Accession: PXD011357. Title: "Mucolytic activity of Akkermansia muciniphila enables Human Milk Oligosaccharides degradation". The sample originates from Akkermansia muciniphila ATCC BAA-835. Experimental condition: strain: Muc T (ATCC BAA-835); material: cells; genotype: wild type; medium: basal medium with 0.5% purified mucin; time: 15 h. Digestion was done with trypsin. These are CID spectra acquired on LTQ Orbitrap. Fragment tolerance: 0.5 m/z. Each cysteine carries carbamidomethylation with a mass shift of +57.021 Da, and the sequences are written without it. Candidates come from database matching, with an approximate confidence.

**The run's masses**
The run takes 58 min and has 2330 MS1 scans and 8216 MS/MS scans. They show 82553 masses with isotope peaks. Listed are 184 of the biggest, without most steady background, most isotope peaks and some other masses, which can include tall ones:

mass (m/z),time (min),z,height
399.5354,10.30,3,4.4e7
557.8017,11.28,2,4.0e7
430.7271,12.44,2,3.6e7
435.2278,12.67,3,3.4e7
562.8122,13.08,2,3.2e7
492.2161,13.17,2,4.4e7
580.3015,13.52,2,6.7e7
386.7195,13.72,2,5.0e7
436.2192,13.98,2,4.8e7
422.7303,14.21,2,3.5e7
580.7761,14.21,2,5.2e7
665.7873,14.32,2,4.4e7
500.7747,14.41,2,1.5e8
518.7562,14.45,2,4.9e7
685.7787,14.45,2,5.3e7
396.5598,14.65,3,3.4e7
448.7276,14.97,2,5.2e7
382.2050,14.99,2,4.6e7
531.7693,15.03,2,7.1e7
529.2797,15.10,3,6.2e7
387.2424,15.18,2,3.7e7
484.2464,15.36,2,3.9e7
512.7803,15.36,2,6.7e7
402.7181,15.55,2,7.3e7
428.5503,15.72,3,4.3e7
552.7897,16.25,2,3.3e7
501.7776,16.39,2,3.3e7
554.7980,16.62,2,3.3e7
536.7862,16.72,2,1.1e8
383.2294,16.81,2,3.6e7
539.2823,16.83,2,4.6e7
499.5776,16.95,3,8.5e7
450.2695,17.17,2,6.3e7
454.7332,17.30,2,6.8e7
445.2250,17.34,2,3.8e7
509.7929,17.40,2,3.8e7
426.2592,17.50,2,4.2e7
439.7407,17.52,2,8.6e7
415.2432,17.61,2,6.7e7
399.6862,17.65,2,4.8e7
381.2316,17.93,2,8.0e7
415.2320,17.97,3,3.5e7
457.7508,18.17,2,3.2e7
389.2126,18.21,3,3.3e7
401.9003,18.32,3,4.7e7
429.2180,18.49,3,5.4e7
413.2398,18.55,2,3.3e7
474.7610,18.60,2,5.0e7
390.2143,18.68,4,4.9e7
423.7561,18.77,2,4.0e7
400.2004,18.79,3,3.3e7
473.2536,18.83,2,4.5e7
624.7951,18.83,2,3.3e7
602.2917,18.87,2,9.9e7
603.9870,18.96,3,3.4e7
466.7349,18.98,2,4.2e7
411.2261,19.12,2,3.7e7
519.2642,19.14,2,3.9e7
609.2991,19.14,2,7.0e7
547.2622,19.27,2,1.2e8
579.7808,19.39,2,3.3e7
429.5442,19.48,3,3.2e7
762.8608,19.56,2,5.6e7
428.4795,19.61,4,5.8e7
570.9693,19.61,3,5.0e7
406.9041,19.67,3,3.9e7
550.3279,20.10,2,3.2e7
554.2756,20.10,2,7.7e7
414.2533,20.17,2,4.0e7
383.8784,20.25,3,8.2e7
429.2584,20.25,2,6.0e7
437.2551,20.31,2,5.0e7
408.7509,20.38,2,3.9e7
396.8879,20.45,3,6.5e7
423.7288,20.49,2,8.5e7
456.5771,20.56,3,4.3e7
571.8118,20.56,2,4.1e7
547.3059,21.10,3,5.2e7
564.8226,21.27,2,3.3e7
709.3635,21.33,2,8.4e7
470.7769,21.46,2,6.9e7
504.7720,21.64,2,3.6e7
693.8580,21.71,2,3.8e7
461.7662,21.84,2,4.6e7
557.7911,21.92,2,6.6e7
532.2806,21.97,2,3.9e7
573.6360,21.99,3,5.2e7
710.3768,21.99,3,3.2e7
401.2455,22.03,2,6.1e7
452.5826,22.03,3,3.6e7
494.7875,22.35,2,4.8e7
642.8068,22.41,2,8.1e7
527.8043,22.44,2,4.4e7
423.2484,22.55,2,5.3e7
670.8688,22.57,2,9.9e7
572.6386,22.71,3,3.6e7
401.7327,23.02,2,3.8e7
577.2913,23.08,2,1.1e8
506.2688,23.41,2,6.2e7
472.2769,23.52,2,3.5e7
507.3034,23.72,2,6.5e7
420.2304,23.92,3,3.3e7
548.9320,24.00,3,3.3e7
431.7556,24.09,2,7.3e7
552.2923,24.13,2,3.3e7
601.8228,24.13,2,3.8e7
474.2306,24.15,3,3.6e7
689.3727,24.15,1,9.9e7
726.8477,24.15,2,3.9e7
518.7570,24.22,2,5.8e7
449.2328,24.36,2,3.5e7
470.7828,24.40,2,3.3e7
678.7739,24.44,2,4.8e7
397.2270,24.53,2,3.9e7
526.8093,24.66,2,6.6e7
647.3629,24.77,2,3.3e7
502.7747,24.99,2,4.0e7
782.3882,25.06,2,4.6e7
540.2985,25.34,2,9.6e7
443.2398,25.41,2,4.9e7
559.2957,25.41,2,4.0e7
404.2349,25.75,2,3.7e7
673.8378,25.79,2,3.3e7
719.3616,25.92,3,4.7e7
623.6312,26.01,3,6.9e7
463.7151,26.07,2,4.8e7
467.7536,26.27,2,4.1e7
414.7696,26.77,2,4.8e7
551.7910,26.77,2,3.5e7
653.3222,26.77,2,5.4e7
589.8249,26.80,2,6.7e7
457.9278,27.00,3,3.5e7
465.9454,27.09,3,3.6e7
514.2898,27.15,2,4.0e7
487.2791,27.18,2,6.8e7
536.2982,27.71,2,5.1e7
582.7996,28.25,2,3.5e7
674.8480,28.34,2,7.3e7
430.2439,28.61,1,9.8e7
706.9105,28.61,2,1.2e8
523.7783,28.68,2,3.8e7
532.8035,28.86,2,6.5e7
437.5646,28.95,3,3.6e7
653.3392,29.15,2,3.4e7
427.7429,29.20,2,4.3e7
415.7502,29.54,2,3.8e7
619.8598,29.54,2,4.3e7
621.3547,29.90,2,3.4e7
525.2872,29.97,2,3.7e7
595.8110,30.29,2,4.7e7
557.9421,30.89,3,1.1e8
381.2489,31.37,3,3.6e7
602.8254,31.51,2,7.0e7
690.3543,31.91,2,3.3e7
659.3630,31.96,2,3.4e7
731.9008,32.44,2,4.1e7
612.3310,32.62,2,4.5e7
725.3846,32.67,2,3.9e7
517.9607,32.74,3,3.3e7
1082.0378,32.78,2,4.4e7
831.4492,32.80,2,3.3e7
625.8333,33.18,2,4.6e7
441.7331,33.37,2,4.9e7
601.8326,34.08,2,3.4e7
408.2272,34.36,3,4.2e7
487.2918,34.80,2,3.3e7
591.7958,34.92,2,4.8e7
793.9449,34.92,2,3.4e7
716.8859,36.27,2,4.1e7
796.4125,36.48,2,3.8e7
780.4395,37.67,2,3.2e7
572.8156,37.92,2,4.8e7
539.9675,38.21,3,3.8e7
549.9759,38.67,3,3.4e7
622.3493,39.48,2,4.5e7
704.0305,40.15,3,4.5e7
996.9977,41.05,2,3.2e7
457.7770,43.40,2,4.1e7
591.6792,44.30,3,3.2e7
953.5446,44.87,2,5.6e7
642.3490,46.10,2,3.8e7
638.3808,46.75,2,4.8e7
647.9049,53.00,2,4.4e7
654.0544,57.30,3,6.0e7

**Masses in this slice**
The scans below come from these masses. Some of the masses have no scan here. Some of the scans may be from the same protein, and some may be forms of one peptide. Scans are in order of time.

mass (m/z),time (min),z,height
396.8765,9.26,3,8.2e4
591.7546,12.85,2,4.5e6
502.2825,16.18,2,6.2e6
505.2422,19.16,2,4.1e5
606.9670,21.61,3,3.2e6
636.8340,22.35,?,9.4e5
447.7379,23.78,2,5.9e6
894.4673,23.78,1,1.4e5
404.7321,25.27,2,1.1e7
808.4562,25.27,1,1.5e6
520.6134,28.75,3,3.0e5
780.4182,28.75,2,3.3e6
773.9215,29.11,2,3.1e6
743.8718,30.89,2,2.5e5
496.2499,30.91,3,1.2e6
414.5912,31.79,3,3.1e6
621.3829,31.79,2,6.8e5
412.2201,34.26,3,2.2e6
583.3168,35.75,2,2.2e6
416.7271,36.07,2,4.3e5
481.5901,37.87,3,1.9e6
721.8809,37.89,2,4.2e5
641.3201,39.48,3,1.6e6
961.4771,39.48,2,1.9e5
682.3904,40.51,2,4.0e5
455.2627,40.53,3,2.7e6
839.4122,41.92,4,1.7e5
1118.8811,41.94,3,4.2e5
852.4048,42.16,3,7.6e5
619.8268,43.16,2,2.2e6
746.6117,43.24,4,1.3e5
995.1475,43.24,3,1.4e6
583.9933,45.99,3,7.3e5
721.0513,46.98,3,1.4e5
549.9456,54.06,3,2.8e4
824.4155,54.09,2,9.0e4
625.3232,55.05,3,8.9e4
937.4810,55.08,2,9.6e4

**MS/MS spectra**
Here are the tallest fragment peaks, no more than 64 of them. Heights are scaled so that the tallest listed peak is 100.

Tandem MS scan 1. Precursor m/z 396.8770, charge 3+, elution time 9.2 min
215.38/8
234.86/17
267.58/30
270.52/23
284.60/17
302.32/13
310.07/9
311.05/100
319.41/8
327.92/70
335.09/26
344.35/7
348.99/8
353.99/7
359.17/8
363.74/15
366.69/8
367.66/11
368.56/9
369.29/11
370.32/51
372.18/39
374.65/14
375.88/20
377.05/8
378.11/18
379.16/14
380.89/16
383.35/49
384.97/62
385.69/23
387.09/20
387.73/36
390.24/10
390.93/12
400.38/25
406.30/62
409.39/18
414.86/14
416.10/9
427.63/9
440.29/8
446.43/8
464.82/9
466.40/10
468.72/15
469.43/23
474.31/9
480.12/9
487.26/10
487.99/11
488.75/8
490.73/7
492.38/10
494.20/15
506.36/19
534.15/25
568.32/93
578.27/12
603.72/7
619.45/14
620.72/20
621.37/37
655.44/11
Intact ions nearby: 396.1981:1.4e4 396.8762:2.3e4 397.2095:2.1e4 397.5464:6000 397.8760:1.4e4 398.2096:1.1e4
Proposed peptide: KSGVPVSQACR (very strong, 99%)
Protein: Type I restriction enzyme endonuclease subunit (Amuc_1913, B2UNL0)
Assigned peaks:
y4++ 267.58
b6++ 284.60
y5++ 311.05
b7++ 327.92
y2 335.09
b4 372.18
b8-H2O++ 383.35
y3 406.30
y7++ 409.39
y9++ 487.26
y4 534.15
b6 568.32
y5 621.37
b7 655.44

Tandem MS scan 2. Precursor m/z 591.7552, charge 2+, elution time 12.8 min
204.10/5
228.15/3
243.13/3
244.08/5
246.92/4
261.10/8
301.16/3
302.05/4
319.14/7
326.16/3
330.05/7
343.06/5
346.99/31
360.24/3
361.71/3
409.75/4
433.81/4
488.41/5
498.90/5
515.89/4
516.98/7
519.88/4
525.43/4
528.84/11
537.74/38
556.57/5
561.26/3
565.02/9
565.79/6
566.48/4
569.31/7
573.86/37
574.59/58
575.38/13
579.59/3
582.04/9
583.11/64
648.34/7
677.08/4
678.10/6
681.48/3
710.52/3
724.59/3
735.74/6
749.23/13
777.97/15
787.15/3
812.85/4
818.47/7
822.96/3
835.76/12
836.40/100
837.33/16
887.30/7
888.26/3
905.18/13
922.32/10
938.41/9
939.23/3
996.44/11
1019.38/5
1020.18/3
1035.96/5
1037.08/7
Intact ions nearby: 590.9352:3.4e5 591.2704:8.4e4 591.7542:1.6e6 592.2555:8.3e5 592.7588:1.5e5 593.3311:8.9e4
Proposed peptide: WCSTCQVNK (very strong, 99%)
Protein: Thiol:disulfide interchange protein-like protein (Amuc_0343, B2UMX6)
Assigned peaks:
y2-H2O 243.13
y2-NH3 244.08
y2 261.10
a2 319.14
b2 346.99
y3 360.24
precursor-H2O++ 583.11
y5 648.34
y6 749.23
y7 836.40
y7 isotope 837.33
b7-NH3 905.18
b7 922.32
y8 996.44
b8-NH3 1019.38

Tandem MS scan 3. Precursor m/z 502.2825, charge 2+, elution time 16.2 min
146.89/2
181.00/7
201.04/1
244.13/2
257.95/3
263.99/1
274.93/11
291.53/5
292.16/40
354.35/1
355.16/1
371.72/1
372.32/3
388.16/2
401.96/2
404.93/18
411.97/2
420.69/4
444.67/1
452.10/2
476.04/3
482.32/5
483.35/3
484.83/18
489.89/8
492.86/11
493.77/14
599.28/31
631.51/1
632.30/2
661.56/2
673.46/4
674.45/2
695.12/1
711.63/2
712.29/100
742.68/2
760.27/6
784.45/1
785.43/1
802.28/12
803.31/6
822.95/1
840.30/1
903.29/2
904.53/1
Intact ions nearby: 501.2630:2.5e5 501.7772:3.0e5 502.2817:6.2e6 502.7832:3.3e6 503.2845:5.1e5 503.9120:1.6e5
Proposed peptide: YQIVQQPK (very strong, 99%)
Protein: Type I restriction enzyme endonuclease subunit (Amuc_1913, B2UNL0)
Assigned peaks:
y2 244.13
b2-NH3 274.93
b2 292.16
y3 372.32
b3 404.93
y7++ 420.69
y4-H2O 482.32
precursor-H2O++ 492.86
y5 599.28
b5 632.30
y6 712.29
b6 760.27

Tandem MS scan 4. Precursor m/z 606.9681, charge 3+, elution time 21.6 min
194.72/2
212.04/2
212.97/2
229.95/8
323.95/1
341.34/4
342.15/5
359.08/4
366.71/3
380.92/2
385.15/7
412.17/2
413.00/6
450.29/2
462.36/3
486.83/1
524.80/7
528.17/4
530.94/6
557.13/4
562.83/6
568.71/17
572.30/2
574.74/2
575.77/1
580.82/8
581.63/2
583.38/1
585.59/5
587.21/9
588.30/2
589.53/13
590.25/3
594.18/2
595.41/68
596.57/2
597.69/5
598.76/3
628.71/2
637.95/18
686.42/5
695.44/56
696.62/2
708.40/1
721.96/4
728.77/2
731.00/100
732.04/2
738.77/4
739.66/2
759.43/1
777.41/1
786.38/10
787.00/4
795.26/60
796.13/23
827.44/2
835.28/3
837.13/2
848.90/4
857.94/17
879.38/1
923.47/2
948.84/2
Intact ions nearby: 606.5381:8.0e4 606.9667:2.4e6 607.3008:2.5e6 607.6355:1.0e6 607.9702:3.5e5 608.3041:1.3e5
Proposed peptide: DNEADTLHYGKEVSLK (very strong, 99%)
Protein: Type I restriction enzyme endonuclease subunit (Amuc_1913, B2UNL0)
Assigned peaks:
b2-H2O 212.04
b2 229.95
b3-NH3 342.15
b3 359.08
b4-H2O 412.17
y8++ 462.36
b5-NH3 528.17
y15+++ 568.71
y10++ 587.21
y11++ 637.95
y12++ 695.44
y13++ 731.00
y14-H2O++ 786.38
y14++ 795.26
b15++ 837.13

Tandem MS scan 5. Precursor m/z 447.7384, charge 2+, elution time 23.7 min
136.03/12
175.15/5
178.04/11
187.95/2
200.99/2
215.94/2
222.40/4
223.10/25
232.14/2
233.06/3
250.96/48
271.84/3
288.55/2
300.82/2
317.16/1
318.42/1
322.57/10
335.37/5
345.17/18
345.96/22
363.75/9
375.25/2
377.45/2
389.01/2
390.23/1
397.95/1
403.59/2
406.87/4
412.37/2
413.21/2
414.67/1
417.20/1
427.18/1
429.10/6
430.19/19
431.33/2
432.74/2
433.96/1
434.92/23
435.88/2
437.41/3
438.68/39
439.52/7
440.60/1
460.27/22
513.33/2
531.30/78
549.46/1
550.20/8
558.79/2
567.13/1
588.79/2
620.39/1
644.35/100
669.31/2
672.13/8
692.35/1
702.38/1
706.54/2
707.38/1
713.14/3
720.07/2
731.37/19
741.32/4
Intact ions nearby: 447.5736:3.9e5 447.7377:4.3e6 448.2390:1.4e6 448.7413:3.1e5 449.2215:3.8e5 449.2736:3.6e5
Proposed peptide: YSIADGIR (very strong, 99%)
Protein: Type I restriction enzyme endonuclease subunit (Amuc_1913, B2UNL0)
Assigned peaks:
y1 175.15
a2 223.10
b2-H2O 233.06
b2 250.96
y6++ 322.57
y3 345.17
b3-H2O 345.96
precursor-H2O++ 438.68
y4 460.27
y5-H2O 513.33
y5 531.30
b5 550.20
y6 644.35
y7 731.37

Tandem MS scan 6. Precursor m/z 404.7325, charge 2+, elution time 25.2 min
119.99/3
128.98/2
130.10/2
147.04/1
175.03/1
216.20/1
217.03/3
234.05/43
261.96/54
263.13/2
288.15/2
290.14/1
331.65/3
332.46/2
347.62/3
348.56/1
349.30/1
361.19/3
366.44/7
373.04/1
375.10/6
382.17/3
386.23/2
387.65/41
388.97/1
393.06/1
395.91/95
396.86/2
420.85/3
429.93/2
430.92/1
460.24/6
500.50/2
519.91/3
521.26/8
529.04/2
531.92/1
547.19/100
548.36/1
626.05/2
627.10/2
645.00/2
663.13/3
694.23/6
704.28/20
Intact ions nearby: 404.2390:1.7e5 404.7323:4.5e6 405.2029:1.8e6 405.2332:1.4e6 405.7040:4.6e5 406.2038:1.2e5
Proposed peptide: NFSVTLK (very strong, 99%)
Protein: Thiol:disulfide interchange protein-like protein (Amuc_0343, B2UMX6)
Assigned peaks:
immonium F 119.99
a2 234.05
b2 261.96
y6++ 347.62
y3 361.19
precursor-H2O++ 395.91
y4 460.24
a5 521.26
y5 547.19
y5 isotope 548.36
y6 694.23

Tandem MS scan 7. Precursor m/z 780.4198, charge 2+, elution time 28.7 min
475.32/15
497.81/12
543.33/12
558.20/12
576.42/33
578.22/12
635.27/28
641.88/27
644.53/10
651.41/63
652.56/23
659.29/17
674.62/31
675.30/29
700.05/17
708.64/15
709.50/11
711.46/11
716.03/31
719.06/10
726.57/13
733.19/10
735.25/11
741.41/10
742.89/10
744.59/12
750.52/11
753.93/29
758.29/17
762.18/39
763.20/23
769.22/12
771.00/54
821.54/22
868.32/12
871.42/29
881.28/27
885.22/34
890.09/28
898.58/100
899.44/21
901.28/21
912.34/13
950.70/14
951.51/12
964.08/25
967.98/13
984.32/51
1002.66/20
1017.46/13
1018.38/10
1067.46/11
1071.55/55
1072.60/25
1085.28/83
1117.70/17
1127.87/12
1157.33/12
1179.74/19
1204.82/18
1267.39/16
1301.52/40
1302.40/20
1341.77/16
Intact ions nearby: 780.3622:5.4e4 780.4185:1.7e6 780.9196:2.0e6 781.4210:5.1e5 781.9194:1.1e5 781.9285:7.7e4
Proposed peptide: SGNPSDTLIVTSIQK (very strong, 99%)
Protein: Type I restriction enzyme endonuclease subunit (Amuc_1913, B2UNL0)
Assigned peaks:
b6 or y5-H2O 558.20
y5 576.42
y12++ 651.41
y6 675.30
precursor-H2O++ 771.00
b9-NH3 868.32
b9 885.22
y8 901.28
b10 984.32
b11 1085.28
b13-H2O 1267.39
y12 1301.52
y12 isotope 1302.40

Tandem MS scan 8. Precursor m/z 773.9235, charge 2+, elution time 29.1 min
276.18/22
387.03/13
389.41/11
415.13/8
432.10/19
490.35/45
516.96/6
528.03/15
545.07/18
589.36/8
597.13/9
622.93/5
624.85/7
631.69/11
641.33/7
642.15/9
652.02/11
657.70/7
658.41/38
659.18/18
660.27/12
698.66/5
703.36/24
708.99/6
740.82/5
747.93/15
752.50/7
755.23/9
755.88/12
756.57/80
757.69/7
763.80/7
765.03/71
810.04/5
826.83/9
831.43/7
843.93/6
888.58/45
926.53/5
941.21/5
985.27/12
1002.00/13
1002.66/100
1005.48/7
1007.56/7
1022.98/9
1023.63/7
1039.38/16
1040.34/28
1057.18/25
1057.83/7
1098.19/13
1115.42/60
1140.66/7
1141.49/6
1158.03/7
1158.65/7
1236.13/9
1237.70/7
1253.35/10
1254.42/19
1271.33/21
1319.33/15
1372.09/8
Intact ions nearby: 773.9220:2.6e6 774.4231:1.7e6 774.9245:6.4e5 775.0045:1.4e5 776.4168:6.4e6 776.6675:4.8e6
Proposed peptide: LNGFINGQNVTITR (very strong, 99%)
Protein: Type I restriction enzyme endonuclease subunit (Amuc_1913, B2UNL0)
Assigned peaks:
y2 276.18
b4-NH3 415.13
b4 432.10
y4 490.35
b5-NH3 528.03
b5 545.07
y5 589.36
y11++ 631.69
b6-H2O 641.33
b6-NH3 642.15
y6 703.36
precursor-H2O++ 765.03
y7 831.43
y8 888.58
b9-NH3 941.21
y9 1002.66
b10-H2O 1039.38
b10-NH3 1040.34
b10 1057.18
y10 1115.42
b11 1158.65
b12-NH3 1254.42
b12 1271.33
y12 1319.33

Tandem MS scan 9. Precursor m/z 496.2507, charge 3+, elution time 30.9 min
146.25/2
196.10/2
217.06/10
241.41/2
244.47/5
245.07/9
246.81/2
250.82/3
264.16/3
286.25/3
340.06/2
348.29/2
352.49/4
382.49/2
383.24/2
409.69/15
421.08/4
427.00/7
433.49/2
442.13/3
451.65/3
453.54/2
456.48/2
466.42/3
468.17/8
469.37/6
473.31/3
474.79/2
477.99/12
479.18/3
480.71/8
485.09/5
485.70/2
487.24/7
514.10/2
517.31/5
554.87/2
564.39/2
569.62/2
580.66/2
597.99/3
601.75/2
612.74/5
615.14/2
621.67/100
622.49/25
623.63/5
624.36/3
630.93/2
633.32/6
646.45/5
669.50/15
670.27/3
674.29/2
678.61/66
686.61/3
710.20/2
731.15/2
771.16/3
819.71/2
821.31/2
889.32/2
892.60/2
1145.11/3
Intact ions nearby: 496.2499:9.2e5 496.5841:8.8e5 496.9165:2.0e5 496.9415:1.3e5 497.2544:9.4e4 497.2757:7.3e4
Proposed peptide: MLSEHGWESAVLK (very strong, 99%)
Protein: Type I restriction enzyme endonuclease subunit (Amuc_1913, B2UNL0)
Assigned peaks:
a2 217.06
b2 245.07
b7++ 421.08
y5 517.31
y11++ 621.67
y6 646.45
y12-H2O++ 669.50
y12++ 678.61
y8 889.32

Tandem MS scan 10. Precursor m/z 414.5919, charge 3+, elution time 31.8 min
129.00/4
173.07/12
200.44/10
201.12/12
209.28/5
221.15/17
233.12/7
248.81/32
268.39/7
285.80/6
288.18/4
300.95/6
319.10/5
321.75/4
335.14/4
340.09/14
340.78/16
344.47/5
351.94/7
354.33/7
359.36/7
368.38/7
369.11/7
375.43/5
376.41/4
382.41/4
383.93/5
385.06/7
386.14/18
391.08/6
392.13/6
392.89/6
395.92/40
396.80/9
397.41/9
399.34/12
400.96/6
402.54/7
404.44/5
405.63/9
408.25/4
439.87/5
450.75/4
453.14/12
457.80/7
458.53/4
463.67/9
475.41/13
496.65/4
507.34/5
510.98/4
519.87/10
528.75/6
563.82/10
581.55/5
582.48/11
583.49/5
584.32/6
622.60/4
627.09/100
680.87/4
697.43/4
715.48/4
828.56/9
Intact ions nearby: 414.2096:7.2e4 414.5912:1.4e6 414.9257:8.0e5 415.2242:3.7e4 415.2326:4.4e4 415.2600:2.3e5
Proposed peptide: GKPLTSLSGILR (strong, 95%)
Protein: Thiol:disulfide interchange protein-like protein (Amuc_0343, B2UMX6)
Assigned peaks:
y3++ 201.12
b5++ 248.81
y2 288.18
y11+++ 395.92
y10-H2O++ 519.87
b6 584.32
b7 697.43

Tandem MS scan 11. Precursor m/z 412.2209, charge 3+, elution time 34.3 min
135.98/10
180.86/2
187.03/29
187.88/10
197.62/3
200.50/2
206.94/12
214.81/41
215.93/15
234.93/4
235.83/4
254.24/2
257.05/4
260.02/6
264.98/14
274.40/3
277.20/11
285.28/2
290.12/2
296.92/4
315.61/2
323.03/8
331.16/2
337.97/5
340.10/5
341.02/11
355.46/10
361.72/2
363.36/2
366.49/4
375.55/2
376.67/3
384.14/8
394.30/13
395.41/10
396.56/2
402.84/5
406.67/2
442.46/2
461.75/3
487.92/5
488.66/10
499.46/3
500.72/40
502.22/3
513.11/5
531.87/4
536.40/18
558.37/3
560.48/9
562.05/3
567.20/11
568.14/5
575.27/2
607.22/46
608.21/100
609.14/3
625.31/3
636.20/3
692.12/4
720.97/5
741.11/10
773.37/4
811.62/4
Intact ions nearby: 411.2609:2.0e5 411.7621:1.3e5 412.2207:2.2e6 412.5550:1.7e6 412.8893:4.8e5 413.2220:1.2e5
Proposed peptide: YADIFLHDIK (strong, 90%)
Protein: Type I restriction enzyme endonuclease subunit (Amuc_1913, B2UNL0)
Assigned peaks:
immonium Y 135.98
b8++ 488.66
y8++ 500.72
y9++ 536.40
y5 625.31

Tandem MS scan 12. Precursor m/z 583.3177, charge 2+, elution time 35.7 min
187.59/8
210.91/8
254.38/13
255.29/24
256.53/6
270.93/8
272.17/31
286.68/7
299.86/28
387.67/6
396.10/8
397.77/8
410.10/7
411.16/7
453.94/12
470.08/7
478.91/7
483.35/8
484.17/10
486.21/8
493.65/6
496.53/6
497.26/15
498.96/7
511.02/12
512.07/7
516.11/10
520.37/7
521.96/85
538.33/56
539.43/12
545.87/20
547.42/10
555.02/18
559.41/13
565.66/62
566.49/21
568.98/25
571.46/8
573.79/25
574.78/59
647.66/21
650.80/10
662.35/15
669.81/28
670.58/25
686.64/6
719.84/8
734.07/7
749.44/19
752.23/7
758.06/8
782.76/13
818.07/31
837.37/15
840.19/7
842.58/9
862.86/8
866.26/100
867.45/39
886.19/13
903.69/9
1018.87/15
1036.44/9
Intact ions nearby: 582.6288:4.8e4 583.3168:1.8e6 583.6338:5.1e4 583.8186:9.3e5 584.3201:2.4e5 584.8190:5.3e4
Proposed peptide: WINTLYLDK (strong, 85%)
Protein: Type I restriction enzyme endonuclease subunit (Amuc_1913, B2UNL0)
Assigned peaks:
a2 272.17
b2 299.86
b3-H2O 396.10
y4 538.33
y4 isotope 539.43
y6 752.23
y7 866.26
y7 isotope 867.45
b7-H2O 886.19

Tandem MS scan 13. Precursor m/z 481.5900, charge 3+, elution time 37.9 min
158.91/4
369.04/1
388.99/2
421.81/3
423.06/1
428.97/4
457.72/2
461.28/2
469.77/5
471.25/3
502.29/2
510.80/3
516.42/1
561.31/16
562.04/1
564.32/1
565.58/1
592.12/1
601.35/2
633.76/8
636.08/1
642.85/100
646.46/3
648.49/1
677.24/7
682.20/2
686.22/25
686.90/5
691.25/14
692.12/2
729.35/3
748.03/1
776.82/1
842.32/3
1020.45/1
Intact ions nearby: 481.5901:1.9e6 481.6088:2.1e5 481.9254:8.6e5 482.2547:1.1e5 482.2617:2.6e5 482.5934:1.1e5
Proposed peptide: ASYTDEVLAAFKK (very strong, 99%)
Protein: Thiol:disulfide interchange protein-like protein (Amuc_0343, B2UMX6)
Assigned peaks:
b2 158.91
y7++ 388.99
y11+++ 428.97
y9++ 510.80
y10++ 561.31
y11-H2O++ 633.76
y11++ 642.85
y6 677.24
y12++ 686.22
y9 1020.45

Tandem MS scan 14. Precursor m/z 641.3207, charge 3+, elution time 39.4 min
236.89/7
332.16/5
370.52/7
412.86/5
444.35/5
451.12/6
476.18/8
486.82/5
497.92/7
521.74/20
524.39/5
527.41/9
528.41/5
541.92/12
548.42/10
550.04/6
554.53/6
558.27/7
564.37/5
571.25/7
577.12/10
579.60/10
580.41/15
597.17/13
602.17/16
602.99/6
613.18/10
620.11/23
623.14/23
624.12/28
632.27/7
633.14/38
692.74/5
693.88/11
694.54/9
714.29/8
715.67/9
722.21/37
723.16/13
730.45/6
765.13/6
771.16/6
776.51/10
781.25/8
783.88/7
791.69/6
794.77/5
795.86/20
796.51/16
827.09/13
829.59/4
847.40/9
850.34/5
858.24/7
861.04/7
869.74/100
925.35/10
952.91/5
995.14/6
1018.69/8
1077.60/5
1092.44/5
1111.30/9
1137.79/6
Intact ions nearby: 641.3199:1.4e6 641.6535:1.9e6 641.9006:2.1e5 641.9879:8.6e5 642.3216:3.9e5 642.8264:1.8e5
Proposed peptide: AIFFGFSGTPIHEENQK (very strong, 99%)
Protein: Type I restriction enzyme endonuclease subunit (Amuc_1913, B2UNL0)
Assigned peaks:
b3 332.16
y8++ 497.92
y9++ 548.42
y10++ 577.12
y11++ 620.11
y12++ or b13-H2O++ 693.88
y13++ 722.21
y14++ 795.86
y15++ 869.74

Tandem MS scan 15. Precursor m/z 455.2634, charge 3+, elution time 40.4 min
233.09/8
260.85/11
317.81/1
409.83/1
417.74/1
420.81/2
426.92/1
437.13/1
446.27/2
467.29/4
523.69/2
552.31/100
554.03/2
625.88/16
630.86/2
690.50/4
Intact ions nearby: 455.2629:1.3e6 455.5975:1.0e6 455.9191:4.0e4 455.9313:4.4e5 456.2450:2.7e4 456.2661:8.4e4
Proposed peptide: LFGLDKPFGTIR (very strong, 99%)
Protein: Type I restriction enzyme endonuclease subunit (Amuc_1913, B2UNL0)
Assigned peaks:
a2 233.09
b2 260.85
y4 446.27
y8++ 467.29
y10++ 552.31
y11++ 625.88
y6 690.50

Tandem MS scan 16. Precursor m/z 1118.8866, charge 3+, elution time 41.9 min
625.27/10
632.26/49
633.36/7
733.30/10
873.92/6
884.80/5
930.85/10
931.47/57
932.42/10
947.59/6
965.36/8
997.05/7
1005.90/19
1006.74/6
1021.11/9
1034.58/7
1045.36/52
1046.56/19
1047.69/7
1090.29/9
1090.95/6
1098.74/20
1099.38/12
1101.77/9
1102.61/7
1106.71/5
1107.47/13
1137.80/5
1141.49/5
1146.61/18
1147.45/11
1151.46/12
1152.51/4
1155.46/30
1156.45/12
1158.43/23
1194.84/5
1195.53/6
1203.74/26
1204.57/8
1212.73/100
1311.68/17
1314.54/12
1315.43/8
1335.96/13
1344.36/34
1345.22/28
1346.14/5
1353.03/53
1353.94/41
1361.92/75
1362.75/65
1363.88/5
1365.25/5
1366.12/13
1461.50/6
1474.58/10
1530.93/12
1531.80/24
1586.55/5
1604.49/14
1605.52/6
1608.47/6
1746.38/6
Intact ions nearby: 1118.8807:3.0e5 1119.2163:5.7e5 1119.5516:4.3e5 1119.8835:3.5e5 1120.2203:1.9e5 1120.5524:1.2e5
Proposed peptide: TNGRPVPQDSVYFFCNQGEINPTTPQIFK (very strong, 99%)
Protein: Thiol:disulfide interchange protein-like protein (Amuc_0343, B2UMX6)
Assigned peaks:
b6 625.27
y5 632.26
y5 isotope 633.36
y6 733.30
y15++ 873.92
b15++ 884.80
y8 931.47
y8 isotope 932.42
y16++ 947.59
b9 965.36
b17++ 1005.90
y17++ 1021.11
b18++ 1034.58
y9 1045.36
b19-NH3++ or b19-H2O++ 1090.29
b19++ 1098.74
y10-NH3 1141.49
b20-H2O++ 1146.61
b11 1151.46
b11 isotope 1152.51
b20++ 1155.46
y10 1158.43
y20++ 1195.53
b21++ 1212.73
b23++ 1311.68
b12 1314.54
b12 isotope 1315.43
y12 1344.36
y12 isotope 1345.22
b24-H2O++ 1353.03
b24++ 1361.92
y23++ 1366.12
b13 1461.50
b26++ 1474.58
b27++ 1530.93
y14 1586.55
b28++ 1604.49
b14 1608.47

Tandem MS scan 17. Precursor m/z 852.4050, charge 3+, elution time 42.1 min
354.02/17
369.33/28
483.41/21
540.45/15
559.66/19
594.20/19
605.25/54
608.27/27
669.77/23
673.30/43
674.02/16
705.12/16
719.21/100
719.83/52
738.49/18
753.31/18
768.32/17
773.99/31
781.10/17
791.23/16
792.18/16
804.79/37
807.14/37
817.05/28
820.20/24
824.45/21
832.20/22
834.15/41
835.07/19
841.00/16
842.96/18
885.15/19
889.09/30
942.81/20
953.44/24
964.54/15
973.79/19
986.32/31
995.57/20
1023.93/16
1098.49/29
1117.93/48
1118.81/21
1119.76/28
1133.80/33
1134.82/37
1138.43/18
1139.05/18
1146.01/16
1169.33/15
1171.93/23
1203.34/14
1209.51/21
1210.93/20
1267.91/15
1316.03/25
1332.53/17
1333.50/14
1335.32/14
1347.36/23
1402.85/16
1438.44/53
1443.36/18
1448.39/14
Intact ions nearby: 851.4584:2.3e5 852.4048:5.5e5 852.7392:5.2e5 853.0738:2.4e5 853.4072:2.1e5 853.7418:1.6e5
Proposed peptide: AAVFQHYMGLPMPAVYEDETGTK (strong, 90%)
Protein: Type I restriction enzyme endonuclease subunit (Amuc_1913, B2UNL0)
Assigned peaks:
y11++ 605.25
b11++ 608.27
b12++ 674.02
y13++ 719.21
y15++ 804.79
b15++ 807.14
b16++ 889.09
b17++ 953.44
y11 1209.51

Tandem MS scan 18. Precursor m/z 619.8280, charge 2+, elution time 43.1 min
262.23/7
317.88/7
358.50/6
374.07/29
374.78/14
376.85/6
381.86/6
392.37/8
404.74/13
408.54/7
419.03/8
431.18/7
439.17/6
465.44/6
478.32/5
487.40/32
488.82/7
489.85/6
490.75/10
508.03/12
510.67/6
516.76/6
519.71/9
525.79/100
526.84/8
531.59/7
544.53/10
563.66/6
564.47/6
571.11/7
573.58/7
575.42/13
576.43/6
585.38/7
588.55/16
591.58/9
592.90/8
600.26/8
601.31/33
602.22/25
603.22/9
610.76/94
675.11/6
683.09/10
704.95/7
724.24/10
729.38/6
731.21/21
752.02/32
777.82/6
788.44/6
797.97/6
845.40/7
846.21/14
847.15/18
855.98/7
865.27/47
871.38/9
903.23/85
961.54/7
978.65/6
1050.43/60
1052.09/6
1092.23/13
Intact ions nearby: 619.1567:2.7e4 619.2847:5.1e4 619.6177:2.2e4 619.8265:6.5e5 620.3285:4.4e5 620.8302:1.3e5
Proposed peptide: STFGDMLINIK (very strong, 99%)
Protein: Type I restriction enzyme endonuclease subunit (Amuc_1913, B2UNL0)
Assigned peaks:
b3-H2O 317.88
y3 374.07
b4-H2O 374.78
y4 487.40
b5 508.03
y9++ 525.79
y5 600.26
precursor-H2O++ 610.76
a7 724.24
y6 731.21
b7 752.02
y7 846.21
b8-H2O 847.15
b8 865.27
y8 903.23
y9 1050.43
b10 1092.23

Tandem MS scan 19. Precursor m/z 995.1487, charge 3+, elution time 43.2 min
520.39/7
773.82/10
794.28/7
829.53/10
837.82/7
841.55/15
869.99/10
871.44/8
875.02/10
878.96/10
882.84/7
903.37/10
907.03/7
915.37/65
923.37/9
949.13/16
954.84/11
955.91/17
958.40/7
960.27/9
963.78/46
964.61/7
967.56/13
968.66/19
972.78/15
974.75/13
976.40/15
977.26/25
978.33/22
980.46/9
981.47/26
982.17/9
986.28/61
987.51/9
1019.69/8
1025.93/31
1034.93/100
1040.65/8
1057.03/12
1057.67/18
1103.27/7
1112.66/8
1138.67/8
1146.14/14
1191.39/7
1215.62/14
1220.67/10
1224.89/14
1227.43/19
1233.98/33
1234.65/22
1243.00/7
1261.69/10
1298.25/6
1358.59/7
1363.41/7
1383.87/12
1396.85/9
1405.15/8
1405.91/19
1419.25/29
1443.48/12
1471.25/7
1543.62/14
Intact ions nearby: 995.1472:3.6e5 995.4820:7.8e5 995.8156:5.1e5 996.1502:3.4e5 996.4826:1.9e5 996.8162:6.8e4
Proposed peptide: RGDGQTAPDAAELTGNMAGLAAPDWAEGLK (strong, 90%)
Protein: Thiol:disulfide interchange protein-like protein (Amuc_0343, B2UMX6)
Assigned peaks:
b18-H2O++ 869.99
b18++ 878.96
y8 915.37
b20-H2O++ 954.84
b20++ 963.78
y19++ 972.78
y9 986.28
b22-H2O++ 1025.93
b22++ 1034.93
y12 1227.43
b25++ 1233.98
y29-H2O++ 1405.15
b29++ 1419.25
y15 1543.62

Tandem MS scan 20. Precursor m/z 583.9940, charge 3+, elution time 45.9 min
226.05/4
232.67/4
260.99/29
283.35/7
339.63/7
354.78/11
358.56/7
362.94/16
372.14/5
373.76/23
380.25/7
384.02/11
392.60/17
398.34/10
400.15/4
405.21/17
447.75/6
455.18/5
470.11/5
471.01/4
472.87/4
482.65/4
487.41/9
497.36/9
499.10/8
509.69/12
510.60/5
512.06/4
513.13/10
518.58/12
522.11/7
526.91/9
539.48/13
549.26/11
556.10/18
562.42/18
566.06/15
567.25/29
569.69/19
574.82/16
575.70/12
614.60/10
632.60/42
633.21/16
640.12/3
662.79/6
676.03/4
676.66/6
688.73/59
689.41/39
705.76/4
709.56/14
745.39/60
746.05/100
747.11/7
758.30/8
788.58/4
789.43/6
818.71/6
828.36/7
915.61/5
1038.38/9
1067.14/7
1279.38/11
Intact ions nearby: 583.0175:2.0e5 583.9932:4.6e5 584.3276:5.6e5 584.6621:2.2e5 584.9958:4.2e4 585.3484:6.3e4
Proposed peptide: EMHLERIGSGGPLILK (very strong, 99%)
Protein: DUF4340 domain-containing protein (AMLFYP55_01791, A0A6N2RVX7)
Assigned peaks:
b2 260.99
b3-H2O 380.25
y8++ 392.60
b3 398.34
b7++ 455.18
y14+++ 497.36
y11++ or b10++ 556.10
b12++ 632.60
b5 640.12
b13++ 689.41
y14++ 745.39
b14++ 746.05

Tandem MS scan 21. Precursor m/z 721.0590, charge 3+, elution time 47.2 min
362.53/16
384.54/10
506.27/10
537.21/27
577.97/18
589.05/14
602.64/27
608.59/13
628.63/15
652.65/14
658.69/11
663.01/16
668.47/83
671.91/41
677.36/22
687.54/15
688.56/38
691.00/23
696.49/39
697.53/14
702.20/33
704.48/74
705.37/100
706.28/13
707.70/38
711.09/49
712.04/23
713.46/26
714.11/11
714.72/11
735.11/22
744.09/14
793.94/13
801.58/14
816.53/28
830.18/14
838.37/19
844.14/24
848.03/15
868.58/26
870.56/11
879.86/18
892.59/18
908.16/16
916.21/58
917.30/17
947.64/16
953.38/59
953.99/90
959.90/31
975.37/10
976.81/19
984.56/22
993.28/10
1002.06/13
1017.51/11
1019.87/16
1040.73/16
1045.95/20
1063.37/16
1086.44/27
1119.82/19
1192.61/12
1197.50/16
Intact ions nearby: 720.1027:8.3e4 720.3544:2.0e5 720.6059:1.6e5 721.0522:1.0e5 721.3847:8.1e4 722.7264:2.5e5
Proposed peptide: none found

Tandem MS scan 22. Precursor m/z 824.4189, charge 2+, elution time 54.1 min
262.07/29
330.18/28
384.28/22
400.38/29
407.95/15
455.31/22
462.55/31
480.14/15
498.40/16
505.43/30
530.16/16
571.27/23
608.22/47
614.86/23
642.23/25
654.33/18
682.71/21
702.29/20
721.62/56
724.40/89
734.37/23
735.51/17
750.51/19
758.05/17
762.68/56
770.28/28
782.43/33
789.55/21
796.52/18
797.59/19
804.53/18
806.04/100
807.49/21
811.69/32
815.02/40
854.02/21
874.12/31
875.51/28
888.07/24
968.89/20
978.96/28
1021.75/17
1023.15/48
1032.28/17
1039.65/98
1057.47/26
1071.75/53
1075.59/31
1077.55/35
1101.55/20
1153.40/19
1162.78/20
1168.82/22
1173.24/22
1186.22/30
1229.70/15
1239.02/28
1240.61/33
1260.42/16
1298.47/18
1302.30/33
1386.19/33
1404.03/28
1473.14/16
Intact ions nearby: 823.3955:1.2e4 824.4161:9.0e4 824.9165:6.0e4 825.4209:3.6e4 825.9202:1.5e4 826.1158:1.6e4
Proposed peptide: MLYYENLIQAFSR (very strong, 99%)
Protein: Type I restriction enzyme endonuclease subunit (Amuc_1913, B2UNL0)
Assigned peaks:
y2 262.07
b3 407.95
y4 480.14
b4 571.27
y5 608.22
y11++ 702.29
y6 721.62
precursor-H2O++ 815.02
y9 1077.55
y10 1240.61

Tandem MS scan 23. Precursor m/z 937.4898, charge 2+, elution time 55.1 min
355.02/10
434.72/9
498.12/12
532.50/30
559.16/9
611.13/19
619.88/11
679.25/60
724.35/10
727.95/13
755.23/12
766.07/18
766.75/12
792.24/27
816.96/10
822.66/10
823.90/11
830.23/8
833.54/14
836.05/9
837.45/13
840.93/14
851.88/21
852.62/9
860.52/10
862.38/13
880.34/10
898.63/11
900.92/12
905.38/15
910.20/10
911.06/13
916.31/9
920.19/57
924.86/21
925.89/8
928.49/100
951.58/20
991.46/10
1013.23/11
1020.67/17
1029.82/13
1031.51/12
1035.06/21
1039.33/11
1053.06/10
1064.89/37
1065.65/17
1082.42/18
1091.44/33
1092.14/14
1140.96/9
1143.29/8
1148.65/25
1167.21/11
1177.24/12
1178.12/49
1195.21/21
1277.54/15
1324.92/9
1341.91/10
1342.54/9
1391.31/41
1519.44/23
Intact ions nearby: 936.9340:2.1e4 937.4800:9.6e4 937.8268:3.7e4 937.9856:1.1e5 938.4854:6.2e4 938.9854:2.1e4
Proposed peptide: QLIQNWADILFENNR (strong, 90%)
Protein: Type I restriction enzyme endonuclease subunit (Amuc_1913, B2UNL0)
Assigned peaks:
b3 355.02
y5 679.25
a6 755.23
y6 792.24
y13++ 816.96
y7 905.38
precursor-H2O++ 928.49
b9 1082.42
y9 1091.44
y10 1277.54
b11 1342.54
y11 1391.31
y12 1519.44

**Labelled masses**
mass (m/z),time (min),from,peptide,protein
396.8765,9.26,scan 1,KSGVPVSQACR,Type I restriction enzyme endonuclease subunit (B2UNL0)
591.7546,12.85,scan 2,WCSTCQVNK,Thiol:disulfide interchange protein-like protein (B2UMX6)
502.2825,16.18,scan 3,YQIVQQPK,Type I restriction enzyme endonuclease subunit (B2UNL0)
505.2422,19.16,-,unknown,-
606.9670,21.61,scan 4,DNEADTLHYGKEVSLK,Type I restriction enzyme endonuclease subunit (B2UNL0)
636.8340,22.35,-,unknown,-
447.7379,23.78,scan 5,YSIADGIR,Type I restriction enzyme endonuclease subunit (B2UNL0)
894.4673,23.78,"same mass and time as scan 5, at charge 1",YSIADGIR,Type I restriction enzyme endonuclease subunit (B2UNL0)
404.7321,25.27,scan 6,NFSVTLK,Thiol:disulfide interchange protein-like protein (B2UMX6)
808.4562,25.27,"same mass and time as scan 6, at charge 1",NFSVTLK,Thiol:disulfide interchange protein-like protein (B2UMX6)
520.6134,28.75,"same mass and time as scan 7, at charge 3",SGNPSDTLIVTSIQK,Type I restriction enzyme endonuclease subunit (B2UNL0)
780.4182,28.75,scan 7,SGNPSDTLIVTSIQK,Type I restriction enzyme endonuclease subunit (B2UNL0)
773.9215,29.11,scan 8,LNGFINGQNVTITR,Type I restriction enzyme endonuclease subunit (B2UNL0)
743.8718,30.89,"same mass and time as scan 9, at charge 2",MLSEHGWESAVLK,Type I restriction enzyme endonuclease subunit (B2UNL0)
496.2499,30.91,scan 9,MLSEHGWESAVLK,Type I restriction enzyme endonuclease subunit (B2UNL0)
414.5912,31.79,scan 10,GKPLTSLSGILR,Thiol:disulfide interchange protein-like protein (B2UMX6)
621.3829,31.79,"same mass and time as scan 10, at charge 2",GKPLTSLSGILR,Thiol:disulfide interchange protein-like protein (B2UMX6)
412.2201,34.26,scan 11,YADIFLHDIK,Type I restriction enzyme endonuclease subunit (B2UNL0)
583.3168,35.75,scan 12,WINTLYLDK,Type I restriction enzyme endonuclease subunit (B2UNL0)
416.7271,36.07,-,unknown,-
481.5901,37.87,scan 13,ASYTDEVLAAFKK,Thiol:disulfide interchange protein-like protein (B2UMX6)
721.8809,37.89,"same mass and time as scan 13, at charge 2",ASYTDEVLAAFKK,Thiol:disulfide interchange protein-like protein (B2UMX6)
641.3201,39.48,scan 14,AIFFGFSGTPIHEENQK,Type I restriction enzyme endonuclease subunit (B2UNL0)
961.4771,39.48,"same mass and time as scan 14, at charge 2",AIFFGFSGTPIHEENQK,Type I restriction enzyme endonuclease subunit (B2UNL0)
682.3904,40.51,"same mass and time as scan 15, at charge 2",LFGLDKPFGTIR,Type I restriction enzyme endonuclease subunit (B2UNL0)
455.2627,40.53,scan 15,LFGLDKPFGTIR,Type I restriction enzyme endonuclease subunit (B2UNL0)
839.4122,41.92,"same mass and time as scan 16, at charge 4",TNGRPVPQDSVYFFCNQGEINPTTPQIFK,Thiol:disulfide interchange protein-like protein (B2UMX6)
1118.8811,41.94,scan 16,TNGRPVPQDSVYFFCNQGEINPTTPQIFK,Thiol:disulfide interchange protein-like protein (B2UMX6)
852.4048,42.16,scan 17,AAVFQHYMGLPMPAVYEDETGTK,Type I restriction enzyme endonuclease subunit (B2UNL0)
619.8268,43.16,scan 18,STFGDMLINIK,Type I restriction enzyme endonuclease subunit (B2UNL0)
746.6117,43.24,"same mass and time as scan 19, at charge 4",RGDGQTAPDAAELTGNMAGLAAPDWAEGLK,Thiol:disulfide interchange protein-like protein (B2UMX6)
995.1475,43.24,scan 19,RGDGQTAPDAAELTGNMAGLAAPDWAEGLK,Thiol:disulfide interchange protein-like protein (B2UMX6)
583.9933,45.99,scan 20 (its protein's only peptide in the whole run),EMHLERIGSGGPLILK,DUF4340 domain-containing protein (A0A6N2RVX7) (rests on one peptide)
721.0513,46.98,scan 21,unknown,-
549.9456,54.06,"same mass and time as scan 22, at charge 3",MLYYENLIQAFSR,Type I restriction enzyme endonuclease subunit (B2UNL0)
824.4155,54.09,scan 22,MLYYENLIQAFSR,Type I restriction enzyme endonuclease subunit (B2UNL0)
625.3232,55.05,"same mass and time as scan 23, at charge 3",QLIQNWADILFENNR,Type I restriction enzyme endonuclease subunit (B2UNL0)
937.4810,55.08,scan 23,QLIQNWADILFENNR,Type I restriction enzyme endonuclease subunit (B2UNL0)

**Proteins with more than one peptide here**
- Scans 1, 3, 4, 5, 7, 8, 9, 11, 12, 14, 15, 17, 18, 22 and 23: 15 peptides of Type I restriction enzyme endonuclease subunit (Amuc_1913, B2UNL0). These scans cover residues 16-28, 34-48, 79-108, 122-129, 160-170, 363-377, 412-422, 428-444, 460-467, 511-533, 685-706, 710-721 and 920-929 of its 1039 residues.
- Scans 2, 6, 10, 13, 16 and 19: 6 peptides of Thiol:disulfide interchange protein-like protein (Amuc_0343, B2UMX6). These scans cover residues 165-201, 217-245, 276-287 and 692-713 of its 776 residues.